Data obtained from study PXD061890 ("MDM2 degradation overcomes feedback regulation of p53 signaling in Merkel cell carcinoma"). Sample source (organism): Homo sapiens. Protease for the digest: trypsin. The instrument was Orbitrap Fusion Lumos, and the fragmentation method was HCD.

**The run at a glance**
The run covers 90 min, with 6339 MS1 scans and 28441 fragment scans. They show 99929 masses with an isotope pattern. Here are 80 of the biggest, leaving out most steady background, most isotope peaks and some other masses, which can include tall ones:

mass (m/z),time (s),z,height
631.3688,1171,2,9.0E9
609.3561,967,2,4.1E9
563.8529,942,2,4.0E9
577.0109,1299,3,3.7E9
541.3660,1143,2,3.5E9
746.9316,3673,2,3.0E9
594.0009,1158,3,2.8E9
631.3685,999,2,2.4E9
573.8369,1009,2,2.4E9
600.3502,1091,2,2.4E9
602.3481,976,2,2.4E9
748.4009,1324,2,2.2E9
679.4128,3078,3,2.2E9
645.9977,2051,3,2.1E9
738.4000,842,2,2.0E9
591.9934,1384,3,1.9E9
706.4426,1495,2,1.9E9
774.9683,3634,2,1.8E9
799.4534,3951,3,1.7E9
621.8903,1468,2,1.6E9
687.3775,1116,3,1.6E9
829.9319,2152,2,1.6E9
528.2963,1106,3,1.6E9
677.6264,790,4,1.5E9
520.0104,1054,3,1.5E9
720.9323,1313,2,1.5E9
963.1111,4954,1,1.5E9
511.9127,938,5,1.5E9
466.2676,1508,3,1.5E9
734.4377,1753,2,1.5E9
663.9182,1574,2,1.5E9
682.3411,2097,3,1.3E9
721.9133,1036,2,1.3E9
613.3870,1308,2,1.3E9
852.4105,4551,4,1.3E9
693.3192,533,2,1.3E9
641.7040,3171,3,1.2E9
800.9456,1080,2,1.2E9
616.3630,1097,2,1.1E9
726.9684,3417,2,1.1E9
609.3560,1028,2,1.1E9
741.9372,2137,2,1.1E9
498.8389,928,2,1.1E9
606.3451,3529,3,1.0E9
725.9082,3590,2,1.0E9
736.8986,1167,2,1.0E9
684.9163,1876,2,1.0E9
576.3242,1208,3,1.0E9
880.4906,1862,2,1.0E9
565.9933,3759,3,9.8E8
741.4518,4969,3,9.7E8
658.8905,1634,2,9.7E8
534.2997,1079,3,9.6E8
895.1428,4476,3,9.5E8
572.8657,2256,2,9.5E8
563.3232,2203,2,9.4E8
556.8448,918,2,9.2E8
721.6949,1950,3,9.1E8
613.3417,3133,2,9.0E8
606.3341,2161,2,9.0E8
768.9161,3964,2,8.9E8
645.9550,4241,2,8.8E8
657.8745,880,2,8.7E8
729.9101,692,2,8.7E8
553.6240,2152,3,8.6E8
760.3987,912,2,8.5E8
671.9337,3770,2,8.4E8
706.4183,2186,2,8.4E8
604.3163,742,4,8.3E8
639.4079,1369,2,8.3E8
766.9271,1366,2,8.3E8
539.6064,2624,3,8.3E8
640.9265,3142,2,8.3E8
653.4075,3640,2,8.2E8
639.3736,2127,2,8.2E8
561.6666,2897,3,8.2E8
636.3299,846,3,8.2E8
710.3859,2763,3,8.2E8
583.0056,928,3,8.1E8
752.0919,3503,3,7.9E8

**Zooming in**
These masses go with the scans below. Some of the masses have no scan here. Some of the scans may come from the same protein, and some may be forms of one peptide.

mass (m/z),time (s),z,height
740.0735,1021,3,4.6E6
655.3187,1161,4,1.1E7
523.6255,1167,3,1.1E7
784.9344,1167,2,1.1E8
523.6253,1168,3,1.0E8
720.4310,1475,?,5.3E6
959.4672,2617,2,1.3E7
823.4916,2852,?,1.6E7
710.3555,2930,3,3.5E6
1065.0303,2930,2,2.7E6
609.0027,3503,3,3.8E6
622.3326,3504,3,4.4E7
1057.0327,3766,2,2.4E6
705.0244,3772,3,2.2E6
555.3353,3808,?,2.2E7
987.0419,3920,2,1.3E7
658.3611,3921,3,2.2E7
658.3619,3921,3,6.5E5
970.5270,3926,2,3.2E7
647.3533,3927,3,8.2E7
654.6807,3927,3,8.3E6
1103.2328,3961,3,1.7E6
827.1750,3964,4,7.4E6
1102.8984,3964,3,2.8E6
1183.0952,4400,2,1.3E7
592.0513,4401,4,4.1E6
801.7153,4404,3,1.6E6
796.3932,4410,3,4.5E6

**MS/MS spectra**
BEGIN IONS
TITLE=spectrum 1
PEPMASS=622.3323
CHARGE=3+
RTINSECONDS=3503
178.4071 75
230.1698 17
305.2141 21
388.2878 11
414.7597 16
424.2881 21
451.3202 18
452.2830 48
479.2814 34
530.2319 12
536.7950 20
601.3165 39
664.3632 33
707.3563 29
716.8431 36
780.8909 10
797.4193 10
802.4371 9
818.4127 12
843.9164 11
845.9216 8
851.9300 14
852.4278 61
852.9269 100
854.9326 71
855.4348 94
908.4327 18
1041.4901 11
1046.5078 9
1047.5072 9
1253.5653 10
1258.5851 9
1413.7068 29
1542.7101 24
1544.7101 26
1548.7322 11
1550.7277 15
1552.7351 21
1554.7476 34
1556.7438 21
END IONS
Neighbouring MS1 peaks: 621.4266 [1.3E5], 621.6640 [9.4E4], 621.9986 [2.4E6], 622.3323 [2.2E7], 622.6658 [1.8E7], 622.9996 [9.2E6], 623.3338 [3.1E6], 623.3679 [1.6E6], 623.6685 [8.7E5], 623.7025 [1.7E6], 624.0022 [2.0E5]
Candidate: unknown

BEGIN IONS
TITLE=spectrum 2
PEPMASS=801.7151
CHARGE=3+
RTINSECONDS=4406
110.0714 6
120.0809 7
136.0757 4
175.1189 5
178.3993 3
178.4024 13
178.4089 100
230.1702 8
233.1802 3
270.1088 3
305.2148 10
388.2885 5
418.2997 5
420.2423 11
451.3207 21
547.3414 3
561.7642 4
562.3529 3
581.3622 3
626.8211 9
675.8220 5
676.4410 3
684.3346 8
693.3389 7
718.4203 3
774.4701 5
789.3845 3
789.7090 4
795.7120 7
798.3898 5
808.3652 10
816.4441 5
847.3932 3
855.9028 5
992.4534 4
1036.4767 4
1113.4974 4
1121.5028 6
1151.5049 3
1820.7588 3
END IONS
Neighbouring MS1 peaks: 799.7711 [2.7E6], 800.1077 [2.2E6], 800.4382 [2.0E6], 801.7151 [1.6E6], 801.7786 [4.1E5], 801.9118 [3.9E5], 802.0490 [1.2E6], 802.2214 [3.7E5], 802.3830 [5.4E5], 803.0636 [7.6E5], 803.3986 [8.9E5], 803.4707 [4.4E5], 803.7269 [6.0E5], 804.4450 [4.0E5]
Candidate: not identified

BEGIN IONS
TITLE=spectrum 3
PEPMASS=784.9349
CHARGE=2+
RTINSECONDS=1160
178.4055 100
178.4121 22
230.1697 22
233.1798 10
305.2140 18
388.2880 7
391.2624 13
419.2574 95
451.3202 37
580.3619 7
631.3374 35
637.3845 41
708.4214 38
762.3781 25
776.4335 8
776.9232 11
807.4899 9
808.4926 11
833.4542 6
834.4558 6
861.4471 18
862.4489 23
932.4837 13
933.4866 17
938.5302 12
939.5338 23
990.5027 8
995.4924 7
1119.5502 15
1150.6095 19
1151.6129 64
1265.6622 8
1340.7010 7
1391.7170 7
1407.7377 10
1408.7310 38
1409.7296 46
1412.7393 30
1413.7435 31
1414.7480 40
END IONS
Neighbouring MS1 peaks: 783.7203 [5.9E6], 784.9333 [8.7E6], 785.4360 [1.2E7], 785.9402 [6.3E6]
Candidate: (+304.21)-NPDMVAGEK(+304.21) (0.99)
Protein: Eukaryotic translation initiation factor 2 subunit 2 (EIF2S2, P20042)
Identified fragments: b1 at 419.26; y3 at 637.38; y4 at 708.42; y1 at 451.32; b3 at 631.34; b4 at 762.38; y8 at 1150.61; b5 at 861.45; whole tag at 305.21; a1 at 391.26; b6 at 932.48; y6 at 938.53; y5 at 807.49; y2 at 580.36; a5 isotope at 834.46; a5 at 833.45

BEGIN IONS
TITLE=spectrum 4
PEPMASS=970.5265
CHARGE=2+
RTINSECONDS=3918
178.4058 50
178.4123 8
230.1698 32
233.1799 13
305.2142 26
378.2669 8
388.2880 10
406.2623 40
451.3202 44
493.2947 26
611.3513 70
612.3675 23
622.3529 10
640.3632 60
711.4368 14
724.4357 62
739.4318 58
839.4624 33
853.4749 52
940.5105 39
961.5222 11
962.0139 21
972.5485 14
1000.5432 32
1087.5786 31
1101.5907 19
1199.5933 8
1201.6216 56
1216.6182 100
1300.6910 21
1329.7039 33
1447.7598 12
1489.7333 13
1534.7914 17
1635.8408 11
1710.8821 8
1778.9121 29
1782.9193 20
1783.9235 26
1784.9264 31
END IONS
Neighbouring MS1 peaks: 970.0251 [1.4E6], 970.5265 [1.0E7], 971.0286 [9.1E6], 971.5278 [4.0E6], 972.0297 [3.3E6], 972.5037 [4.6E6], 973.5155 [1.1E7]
Candidate: (+304.21)-TSFVNFTDIC(+57.02)K(+304.21) (0.99)
Protein: Eukaryotic translation initiation factor 2 subunit 2 (EIF2S2, P20042)
Identified fragments: b8 at 1216.62; y2 at 611.35; y3 at 724.44; b3 at 640.36; b4 at 739.43; y7 at 1201.62; b5 at 853.47; y1 at 451.32; b1 at 406.26; y5 at 940.51; y4 at 839.46; b9 at 1329.70; b6 at 1000.54; y6 at 1087.58; b2 at 493.29; whole tag at 305.21; a3 at 612.37; y8 at 1300.69; p-NH3^2 at 962.01; b7 at 1101.59; y10 at 1534.79; a4 at 711.44; a6 at 972.55; b10 at 1489.73; y9 at 1447.76; p-H2O^2 at 961.52; b3-H2O at 622.35; b8-NH3 at 1199.59; a1 at 378.27

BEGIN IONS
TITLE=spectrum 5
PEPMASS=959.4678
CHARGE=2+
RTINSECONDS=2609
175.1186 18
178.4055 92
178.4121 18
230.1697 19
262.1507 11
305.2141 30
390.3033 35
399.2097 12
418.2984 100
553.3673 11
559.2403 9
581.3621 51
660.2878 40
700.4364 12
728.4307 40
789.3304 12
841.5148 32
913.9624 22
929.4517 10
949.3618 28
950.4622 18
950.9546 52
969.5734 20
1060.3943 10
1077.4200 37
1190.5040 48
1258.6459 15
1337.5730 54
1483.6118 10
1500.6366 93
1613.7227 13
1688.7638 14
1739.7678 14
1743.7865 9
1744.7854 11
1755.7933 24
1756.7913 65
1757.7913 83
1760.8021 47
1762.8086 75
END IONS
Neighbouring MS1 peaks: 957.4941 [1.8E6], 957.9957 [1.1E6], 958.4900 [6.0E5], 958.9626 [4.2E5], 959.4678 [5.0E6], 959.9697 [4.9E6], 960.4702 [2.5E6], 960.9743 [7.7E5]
Candidate: (+304.21)-LYFLQC(+57.02)ETC(+57.02)HSR (0.99)
Protein: Eukaryotic translation initiation factor 2 subunit 2 (EIF2S2, P20042)
Identified fragments: b1 at 418.30; y11 at 1500.64; y10 at 1337.57; p-NH3^2 at 950.95; b2 at 581.36; y9 at 1190.50; y5 at 660.29; b3 at 728.43; y8 at 1077.42; a1 at 390.30; b4 at 841.51; whole tag at 305.21; y7 at 949.36; b5 at 969.57; y1 at 175.12; p-H2O^2 at 950.46; b7 at 1258.65; y3 at 399.21; a3 at 700.44; y6 at 789.33; y2 at 262.15; a2 at 553.37; y11-NH3 at 1483.61; y8-NH3 at 1060.39; y4 at 559.24

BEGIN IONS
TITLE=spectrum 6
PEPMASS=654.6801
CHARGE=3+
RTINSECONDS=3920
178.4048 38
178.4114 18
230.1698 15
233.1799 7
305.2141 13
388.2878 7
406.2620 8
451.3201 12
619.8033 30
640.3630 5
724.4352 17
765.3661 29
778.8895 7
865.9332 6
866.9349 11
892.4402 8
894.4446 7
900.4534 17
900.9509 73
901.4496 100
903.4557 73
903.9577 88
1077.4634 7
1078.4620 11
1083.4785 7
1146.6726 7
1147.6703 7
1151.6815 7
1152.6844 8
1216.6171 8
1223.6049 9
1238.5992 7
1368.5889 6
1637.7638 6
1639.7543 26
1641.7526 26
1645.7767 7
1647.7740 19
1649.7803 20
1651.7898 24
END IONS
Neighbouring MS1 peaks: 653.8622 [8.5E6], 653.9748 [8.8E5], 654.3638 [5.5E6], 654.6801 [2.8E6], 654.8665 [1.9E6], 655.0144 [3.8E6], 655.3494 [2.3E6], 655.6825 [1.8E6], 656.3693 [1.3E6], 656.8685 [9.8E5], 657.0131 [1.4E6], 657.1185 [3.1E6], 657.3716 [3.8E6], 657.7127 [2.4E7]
Candidate: (+304.21)-TSFVNFTDIC(+57.02)K(+304.21) with a sodium ion in place of a proton (+21.982 Da); the site is not settled (0.40)
Protein: Eukaryotic translation initiation factor 2 subunit 2 (EIF2S2, P20042), if the peptide is right
Identified fragments: y3 at 724.44; whole tag at 305.21; y1 at 451.32; y7 at 1223.60; b1 at 406.26; y10^2 at 778.89; b8 at 1238.60; b3 at 640.36

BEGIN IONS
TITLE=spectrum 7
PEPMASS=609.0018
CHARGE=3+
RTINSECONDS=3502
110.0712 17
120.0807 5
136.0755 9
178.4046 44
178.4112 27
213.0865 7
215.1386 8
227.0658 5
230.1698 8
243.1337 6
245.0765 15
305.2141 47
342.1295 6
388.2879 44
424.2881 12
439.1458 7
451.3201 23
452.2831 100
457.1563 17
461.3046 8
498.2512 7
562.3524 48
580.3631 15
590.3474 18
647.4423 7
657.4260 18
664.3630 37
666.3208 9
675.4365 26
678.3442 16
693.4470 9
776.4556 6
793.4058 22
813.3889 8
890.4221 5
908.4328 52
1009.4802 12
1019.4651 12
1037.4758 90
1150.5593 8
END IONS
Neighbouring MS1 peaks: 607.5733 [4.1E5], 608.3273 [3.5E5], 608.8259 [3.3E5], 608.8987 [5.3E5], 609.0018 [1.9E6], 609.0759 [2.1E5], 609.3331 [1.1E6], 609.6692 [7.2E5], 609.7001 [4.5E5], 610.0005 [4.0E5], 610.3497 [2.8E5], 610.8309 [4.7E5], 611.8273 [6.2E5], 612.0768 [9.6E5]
Candidate: (+304.21)-FPDEDEILE(-18.01)K(+304.21) (0.80)
Protein: Eukaryotic translation initiation factor 2 subunit 2 (EIF2S2, P20042), if the peptide is right
Identified fragments: b1 at 452.28; b6 at 1037.48; b5 at 908.43; y2 at 562.35; whole tag at 305.21; b3 at 664.36; y3 at 675.44; y1 at 451.32; b4 at 793.41; y3-H2O at 657.43; int PDED at 457.16; int DE at 245.08; a1 at 424.29; b6-H2O at 1019.47; a6 at 1009.48; b7 at 1150.56; int EI-CO at 215.14; int PD at 213.09; int EI at 243.13; int PDE at 342.13; b5-H2O at 890.42; int DE-H2O at 227.07; immonium F at 120.08

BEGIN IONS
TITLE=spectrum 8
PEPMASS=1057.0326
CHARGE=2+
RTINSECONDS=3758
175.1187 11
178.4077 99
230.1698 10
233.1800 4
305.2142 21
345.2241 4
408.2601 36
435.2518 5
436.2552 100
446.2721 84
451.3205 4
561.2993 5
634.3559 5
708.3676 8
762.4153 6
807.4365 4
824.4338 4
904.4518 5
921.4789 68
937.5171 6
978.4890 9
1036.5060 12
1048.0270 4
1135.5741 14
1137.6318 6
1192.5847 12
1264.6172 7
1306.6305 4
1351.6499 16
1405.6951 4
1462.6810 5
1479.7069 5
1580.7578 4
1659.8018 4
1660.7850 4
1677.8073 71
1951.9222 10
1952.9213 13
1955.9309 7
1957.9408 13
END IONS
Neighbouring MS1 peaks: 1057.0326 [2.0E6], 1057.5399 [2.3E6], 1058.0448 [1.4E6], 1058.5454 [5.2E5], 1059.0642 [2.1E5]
Candidate: (+304.21)-MPTQSEVDNVFDTGLR (0.99)
Protein: Autophagy-related protein 101 (ATG101, Q9BSB4)
Identified fragments: b1 at 436.26; y4 at 446.27; y15 at 1677.81; y8 at 921.48; a1 at 408.26; whole tag at 305.21; y12 at 1351.65; y10 at 1135.57; y9 at 1036.51; b8 at 1192.58; y1 at 175.12; b6 at 978.49; y6 at 708.37; y11 at 1264.62; b4 at 762.42; y8-NH3 at 904.45; y13 at 1479.71; y5 at 561.30; b3 at 634.36; y13-NH3 at 1462.68; p-H2O^2 at 1048.03; b9 at 1306.63; y7 at 807.44; y15-H2O at 1659.80; y14 at 1580.76; b10 at 1405.70; y15-NH3 at 1660.79; y3 at 345.22

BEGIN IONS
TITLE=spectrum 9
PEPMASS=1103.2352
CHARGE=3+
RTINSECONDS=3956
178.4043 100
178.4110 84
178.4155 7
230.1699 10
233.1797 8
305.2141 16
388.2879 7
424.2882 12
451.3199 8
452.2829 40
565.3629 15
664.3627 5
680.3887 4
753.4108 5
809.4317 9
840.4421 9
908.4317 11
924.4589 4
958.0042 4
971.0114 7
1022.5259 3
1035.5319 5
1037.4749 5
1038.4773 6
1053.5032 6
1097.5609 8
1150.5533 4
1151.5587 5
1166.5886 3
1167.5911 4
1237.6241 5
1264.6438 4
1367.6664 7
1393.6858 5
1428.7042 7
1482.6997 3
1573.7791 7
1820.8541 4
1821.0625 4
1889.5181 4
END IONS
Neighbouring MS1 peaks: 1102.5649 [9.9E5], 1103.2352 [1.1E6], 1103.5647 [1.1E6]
Candidate: (+304.21)-FPDEDEILEK(+304.21)DEALEDEDNK(+304.21) picked at isotope +2 (0.99)
Protein: Eukaryotic translation initiation factor 2 subunit 2 (EIF2S2, P20042)
Identified fragments: b1 at 452.28; whole tag at 305.21; y2 at 565.36; a1 at 424.29; b5 at 908.43; y4 at 809.43; y1 at 451.32; y6 at 1053.50; b6 isotope at 1038.48; b3 at 664.36; b7 isotope at 1151.56; b6 at 1037.47; y8 at 1237.62; y3 at 680.39; y5 at 924.46; b7 at 1150.55; y7 isotope at 1167.59; y7 at 1166.59

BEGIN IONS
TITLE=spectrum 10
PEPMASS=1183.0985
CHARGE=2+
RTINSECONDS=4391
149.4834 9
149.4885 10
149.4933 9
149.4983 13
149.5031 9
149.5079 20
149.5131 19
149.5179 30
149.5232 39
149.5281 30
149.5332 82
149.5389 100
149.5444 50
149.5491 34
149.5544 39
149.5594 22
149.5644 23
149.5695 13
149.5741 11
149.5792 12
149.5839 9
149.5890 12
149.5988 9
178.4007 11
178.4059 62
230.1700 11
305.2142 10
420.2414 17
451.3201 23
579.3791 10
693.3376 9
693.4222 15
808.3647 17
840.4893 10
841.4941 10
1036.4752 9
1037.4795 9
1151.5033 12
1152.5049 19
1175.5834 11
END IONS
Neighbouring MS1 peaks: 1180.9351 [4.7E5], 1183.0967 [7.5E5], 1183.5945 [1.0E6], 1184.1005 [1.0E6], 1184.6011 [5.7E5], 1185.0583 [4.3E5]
Candidate: (+304.21)-DASDDLDDLNFFNQK(+304.21) (0.90)
Protein: Eukaryotic translation initiation factor 2 subunit 2 (EIF2S2, P20042)
Identified fragments: y1 at 451.32; b1 at 420.24; b5 at 808.36; y3 at 693.42; b8 at 1151.50; y4 isotope at 841.49; whole tag at 305.21; y2 at 579.38; y4 at 840.49; b4 at 693.34; b7 isotope at 1037.48; b7 at 1036.48

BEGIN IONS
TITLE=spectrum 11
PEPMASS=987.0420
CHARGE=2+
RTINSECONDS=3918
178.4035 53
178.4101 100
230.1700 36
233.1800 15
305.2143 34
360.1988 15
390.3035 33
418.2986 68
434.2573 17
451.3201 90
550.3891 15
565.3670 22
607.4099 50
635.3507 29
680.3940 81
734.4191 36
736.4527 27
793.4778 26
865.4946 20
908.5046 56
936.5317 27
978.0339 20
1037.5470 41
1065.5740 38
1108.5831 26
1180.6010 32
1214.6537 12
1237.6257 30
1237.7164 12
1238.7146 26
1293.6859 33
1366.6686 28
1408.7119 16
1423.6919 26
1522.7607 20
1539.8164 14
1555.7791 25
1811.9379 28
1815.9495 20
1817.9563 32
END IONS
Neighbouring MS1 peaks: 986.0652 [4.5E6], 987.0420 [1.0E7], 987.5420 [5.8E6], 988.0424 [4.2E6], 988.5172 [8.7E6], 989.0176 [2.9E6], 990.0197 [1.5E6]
Candidate: (+304.21)-IFDIDEAEEGVK(+304.21) (0.99)
Protein: Eukaryotic translation initiation factor 2 subunit 2 (EIF2S2, P20042)
Identified fragments: y1 at 451.32; b3 at 680.39; b1 at 418.30; b5 at 908.50; y3 at 607.41; b6 at 1037.55; y7 at 1065.57; whole tag at 305.21; a1 at 390.30; y9 at 1293.69; y8 at 1180.60; b8 at 1237.63; b9 at 1366.67; y6 at 936.53; y4 at 736.45; b7 at 1108.58; b4 at 793.48; b10 at 1423.69; y11 at 1555.78; b2 at 565.37; y5 at 865.49; b11 at 1522.76; p-H2O^2 at 978.03; y10 at 1408.71; y2 at 550.39

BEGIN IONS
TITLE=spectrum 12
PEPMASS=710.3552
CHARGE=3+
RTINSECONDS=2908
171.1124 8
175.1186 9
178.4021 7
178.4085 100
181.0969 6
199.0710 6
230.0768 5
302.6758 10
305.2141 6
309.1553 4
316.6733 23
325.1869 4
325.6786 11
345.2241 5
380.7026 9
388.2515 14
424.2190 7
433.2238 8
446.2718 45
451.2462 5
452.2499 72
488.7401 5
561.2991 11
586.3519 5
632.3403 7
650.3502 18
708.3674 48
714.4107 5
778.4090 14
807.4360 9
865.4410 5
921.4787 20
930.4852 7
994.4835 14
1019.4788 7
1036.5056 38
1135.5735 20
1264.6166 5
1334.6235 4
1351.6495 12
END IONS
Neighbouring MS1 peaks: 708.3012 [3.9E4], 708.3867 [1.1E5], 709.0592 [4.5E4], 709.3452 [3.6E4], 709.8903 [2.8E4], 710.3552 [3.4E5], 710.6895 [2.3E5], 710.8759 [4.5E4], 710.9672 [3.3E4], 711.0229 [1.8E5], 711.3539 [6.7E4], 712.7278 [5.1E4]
Relative to scan 8, the neutral mass is about 15.99 Da heavier. Recurring here: scan 8's y5, y6, y7, y8, y9, y10, y11 and y12. Moved by the same mass: that scan's b1 to 452.25, b3 to 650.35, b4 to 778.41, b6 to 994.48.
Candidate: (+304.21)-M(+15.99)PTQSEVDNVFDTGLR (0.99)
Protein: Autophagy-related protein 101 (ATG101, Q9BSB4)
Identified fragments: b1 at 452.25; y6 at 708.37; y4 at 446.27; y9 at 1036.51; y8 at 921.48; y10 at 1135.57; b3 at 650.35; b6 at 994.48; b4 at 778.41; y12 at 1351.65; y5 at 561.30; y1 at 175.12; y7 at 807.44; int GL at 171.11; y9-NH3 at 1019.48; b3-H2O at 632.34; b6-CH4SO at 930.49; whole tag at 305.21; b3-CH4SO at 586.35; y3 at 345.22; b4-CH4SO at 714.41; b5 at 865.44; int DN at 230.08; y11 at 1264.62; y12-NH3 at 1334.62

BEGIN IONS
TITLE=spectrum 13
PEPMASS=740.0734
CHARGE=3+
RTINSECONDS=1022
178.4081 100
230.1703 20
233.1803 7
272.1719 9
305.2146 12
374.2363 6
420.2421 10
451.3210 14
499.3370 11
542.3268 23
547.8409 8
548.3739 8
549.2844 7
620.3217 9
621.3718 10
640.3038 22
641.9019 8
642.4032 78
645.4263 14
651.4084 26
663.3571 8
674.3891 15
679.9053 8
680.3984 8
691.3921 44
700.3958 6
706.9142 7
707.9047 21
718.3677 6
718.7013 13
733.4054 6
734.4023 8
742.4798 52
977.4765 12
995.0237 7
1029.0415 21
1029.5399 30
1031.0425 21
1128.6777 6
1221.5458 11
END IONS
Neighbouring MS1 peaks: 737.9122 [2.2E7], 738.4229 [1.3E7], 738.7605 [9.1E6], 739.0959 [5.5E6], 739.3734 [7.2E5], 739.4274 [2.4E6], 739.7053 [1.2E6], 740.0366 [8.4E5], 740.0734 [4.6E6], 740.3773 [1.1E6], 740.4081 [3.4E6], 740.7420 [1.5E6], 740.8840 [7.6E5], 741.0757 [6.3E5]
Candidate: (+304.21)-DEALEDEDNK(+304.21)K(+304.21) (0.90)
Protein: Eukaryotic translation initiation factor 2 subunit 2 (EIF2S2, P20042)
Identified fragments: y1 at 451.32; b6 at 977.48; whole tag at 305.21; b8 at 1221.55; y3^2 at 499.34; y5^2 at 621.37; b1 at 420.24; b3 at 620.32; y4-H2O^2 at 547.84; p-NH3^3 at 734.40; b2 at 549.28; b4 at 733.41

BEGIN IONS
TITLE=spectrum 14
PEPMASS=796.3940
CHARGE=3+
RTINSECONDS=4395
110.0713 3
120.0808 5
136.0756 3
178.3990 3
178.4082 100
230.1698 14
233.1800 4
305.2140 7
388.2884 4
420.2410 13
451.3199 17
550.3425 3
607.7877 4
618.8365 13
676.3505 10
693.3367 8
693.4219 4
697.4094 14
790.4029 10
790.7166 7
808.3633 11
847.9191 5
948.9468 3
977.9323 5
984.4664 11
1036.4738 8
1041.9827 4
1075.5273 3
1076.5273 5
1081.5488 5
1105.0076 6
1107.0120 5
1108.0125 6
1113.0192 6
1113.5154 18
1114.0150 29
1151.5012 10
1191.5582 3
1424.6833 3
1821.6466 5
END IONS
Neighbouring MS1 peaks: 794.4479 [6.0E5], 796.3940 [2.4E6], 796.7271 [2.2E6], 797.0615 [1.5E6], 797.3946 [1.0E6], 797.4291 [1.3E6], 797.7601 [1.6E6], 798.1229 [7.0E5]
Candidate: none found

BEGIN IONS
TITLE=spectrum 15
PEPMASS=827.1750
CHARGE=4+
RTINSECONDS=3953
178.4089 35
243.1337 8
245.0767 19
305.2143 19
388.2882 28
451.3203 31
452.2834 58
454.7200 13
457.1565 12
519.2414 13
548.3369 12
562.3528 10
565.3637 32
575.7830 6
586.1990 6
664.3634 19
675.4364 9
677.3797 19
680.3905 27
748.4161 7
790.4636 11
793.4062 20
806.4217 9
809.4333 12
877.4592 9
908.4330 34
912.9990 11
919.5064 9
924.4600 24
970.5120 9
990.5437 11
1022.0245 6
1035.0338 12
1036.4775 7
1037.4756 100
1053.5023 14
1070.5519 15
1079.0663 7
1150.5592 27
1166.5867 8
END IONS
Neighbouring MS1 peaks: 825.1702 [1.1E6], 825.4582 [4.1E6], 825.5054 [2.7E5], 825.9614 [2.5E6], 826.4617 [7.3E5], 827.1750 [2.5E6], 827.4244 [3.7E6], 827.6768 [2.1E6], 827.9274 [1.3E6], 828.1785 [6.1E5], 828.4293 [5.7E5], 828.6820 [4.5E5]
Candidate: (+304.21)-FPDEDEILEK(+304.21)DEALEDEDNK(+304.21) (0.99)
Protein: Eukaryotic translation initiation factor 2 subunit 2 (EIF2S2, P20042)
Identified fragments: b6 at 1037.48; b1 at 452.28; b5 at 908.43; y2 at 565.36; y1 at 451.32; b7 at 1150.56; y3 at 680.39; y5 at 924.46; b4 at 793.41; b3 at 664.36; int DE at 245.08; int EK(+304.21)D at 677.38; whole tag at 305.21; b13^2 at 1070.55; y6 at 1053.50; y2-NH3 at 548.34; y4 at 809.43; int PDED at 457.16; b12^2 at 1035.03; b10^2 at 913.00; int LEK(+304.21)D at 790.46; int EK(+304.21) at 562.35; int EK(+304.21)DE at 806.42; int LEK(+304.21) at 675.44; b11^2 at 970.51; y7 at 1166.59; int EI at 243.13; y6-NH3 at 1036.48; int K(+304.21)DEA at 748.42; int PDEDE at 586.20; y12^2 at 1022.02

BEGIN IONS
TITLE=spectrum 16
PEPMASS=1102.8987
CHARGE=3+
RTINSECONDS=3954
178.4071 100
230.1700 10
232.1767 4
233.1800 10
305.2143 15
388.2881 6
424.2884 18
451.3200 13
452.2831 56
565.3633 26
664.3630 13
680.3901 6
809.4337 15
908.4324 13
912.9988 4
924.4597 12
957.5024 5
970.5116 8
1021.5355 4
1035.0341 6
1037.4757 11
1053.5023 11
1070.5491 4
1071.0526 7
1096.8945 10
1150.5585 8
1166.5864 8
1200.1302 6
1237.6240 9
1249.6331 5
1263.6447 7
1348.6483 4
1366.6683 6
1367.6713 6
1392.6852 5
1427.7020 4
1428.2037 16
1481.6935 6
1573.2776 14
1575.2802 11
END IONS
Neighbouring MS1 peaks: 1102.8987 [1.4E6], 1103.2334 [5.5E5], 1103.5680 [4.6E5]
Candidate: (+304.21)-FPDEDEILEK(+304.21)DEALEDEDNK(+304.21) picked at isotope +1 (0.99)
Protein: Eukaryotic translation initiation factor 2 subunit 2 (EIF2S2, P20042)
Identified fragments: b1 at 452.28; y2 at 565.36; a1 at 424.29; y19^2 isotope at 1428.20; y4 at 809.43; whole tag at 305.21; y1 at 451.32; b5 at 908.43; b3 at 664.36; y5 at 924.46; y6 at 1053.50; b6 at 1037.48; p-NH3^3 at 1096.89; y8 at 1237.62; y7 at 1166.59; b11^2 at 970.51; b7 at 1150.56; b8 at 1263.64; b13^2 isotope at 1071.05; y3 at 680.39; b12^2 at 1035.03; y9 isotope at 1367.67; y10 at 1481.69; y9 at 1366.67; y11^2 at 957.50; b9 at 1392.69; y19^2 at 1427.70; b13^2 at 1070.55; y9-H2O at 1348.65; b10^2 at 913.00

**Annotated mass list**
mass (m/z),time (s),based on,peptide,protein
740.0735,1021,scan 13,(+304.21)-DEALEDEDNK(+304.21)K(+304.21),EIF2S2
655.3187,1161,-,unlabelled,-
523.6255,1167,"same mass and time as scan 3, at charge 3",(+304.21)-NPDMVAGEK(+304.21),EIF2S2
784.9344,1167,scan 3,(+304.21)-NPDMVAGEK(+304.21),EIF2S2
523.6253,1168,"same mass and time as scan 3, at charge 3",(+304.21)-NPDMVAGEK(+304.21),EIF2S2
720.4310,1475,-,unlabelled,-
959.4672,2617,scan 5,(+304.21)-LYFLQC(+57.02)ETC(+57.02)HSR,EIF2S2
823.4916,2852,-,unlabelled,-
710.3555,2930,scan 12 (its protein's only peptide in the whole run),(+304.21)-M(+15.99)PTQSEVDNVFDTGLR,ATG101 (rests on one peptide)
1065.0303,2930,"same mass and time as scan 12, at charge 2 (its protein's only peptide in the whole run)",(+304.21)-M(+15.99)PTQSEVDNVFDTGLR,ATG101 (rests on one peptide)
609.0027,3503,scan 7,(+304.21)-FPDEDEILE(-18.01)K(+304.21) (uncertain),"EIF2S2, if the peptide is right"
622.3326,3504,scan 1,unlabelled,-
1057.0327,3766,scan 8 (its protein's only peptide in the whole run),(+304.21)-MPTQSEVDNVFDTGLR,ATG101 (rests on one peptide)
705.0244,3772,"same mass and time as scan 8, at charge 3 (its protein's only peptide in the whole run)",(+304.21)-MPTQSEVDNVFDTGLR,ATG101 (rests on one peptide)
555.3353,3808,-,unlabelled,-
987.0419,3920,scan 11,(+304.21)-IFDIDEAEEGVK(+304.21),EIF2S2
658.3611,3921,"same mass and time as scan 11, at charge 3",(+304.21)-IFDIDEAEEGVK(+304.21),EIF2S2
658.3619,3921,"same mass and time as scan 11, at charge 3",(+304.21)-IFDIDEAEEGVK(+304.21),EIF2S2
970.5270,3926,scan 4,(+304.21)-TSFVNFTDIC(+57.02)K(+304.21),EIF2S2
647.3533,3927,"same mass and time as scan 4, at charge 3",(+304.21)-TSFVNFTDIC(+57.02)K(+304.21),EIF2S2
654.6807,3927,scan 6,"(+304.21)-TSFVNFTDIC(+57.02)K(+304.21), carrying a sodium ion in place of a proton (+21.982 Da) at an undetermined site (only a guess)","EIF2S2, if the peptide is right"
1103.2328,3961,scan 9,(+304.21)-FPDEDEILEK(+304.21)DEALEDEDNK(+304.21) picked at isotope +2,EIF2S2
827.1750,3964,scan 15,(+304.21)-FPDEDEILEK(+304.21)DEALEDEDNK(+304.21),EIF2S2
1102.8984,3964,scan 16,(+304.21)-FPDEDEILEK(+304.21)DEALEDEDNK(+304.21) picked at isotope +1,EIF2S2
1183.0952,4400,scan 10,(+304.21)-DASDDLDDLNFFNQK(+304.21),EIF2S2
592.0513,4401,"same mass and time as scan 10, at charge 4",(+304.21)-DASDDLDDLNFFNQK(+304.21),EIF2S2
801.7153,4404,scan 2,unlabelled,-
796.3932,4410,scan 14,unlabelled,-

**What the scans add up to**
- Scans 3, 4, 5, 9, 10, 11, 13, 15 and 16: 7 peptides of Eukaryotic translation initiation factor 2 subunit 2 (EIF2S2, P20042). These scans cover residues 65-79, 88-99, 133-153, 191-199, 217-227 and 297-308 of its 333 residues. Scans 6 and 7 may belong here too.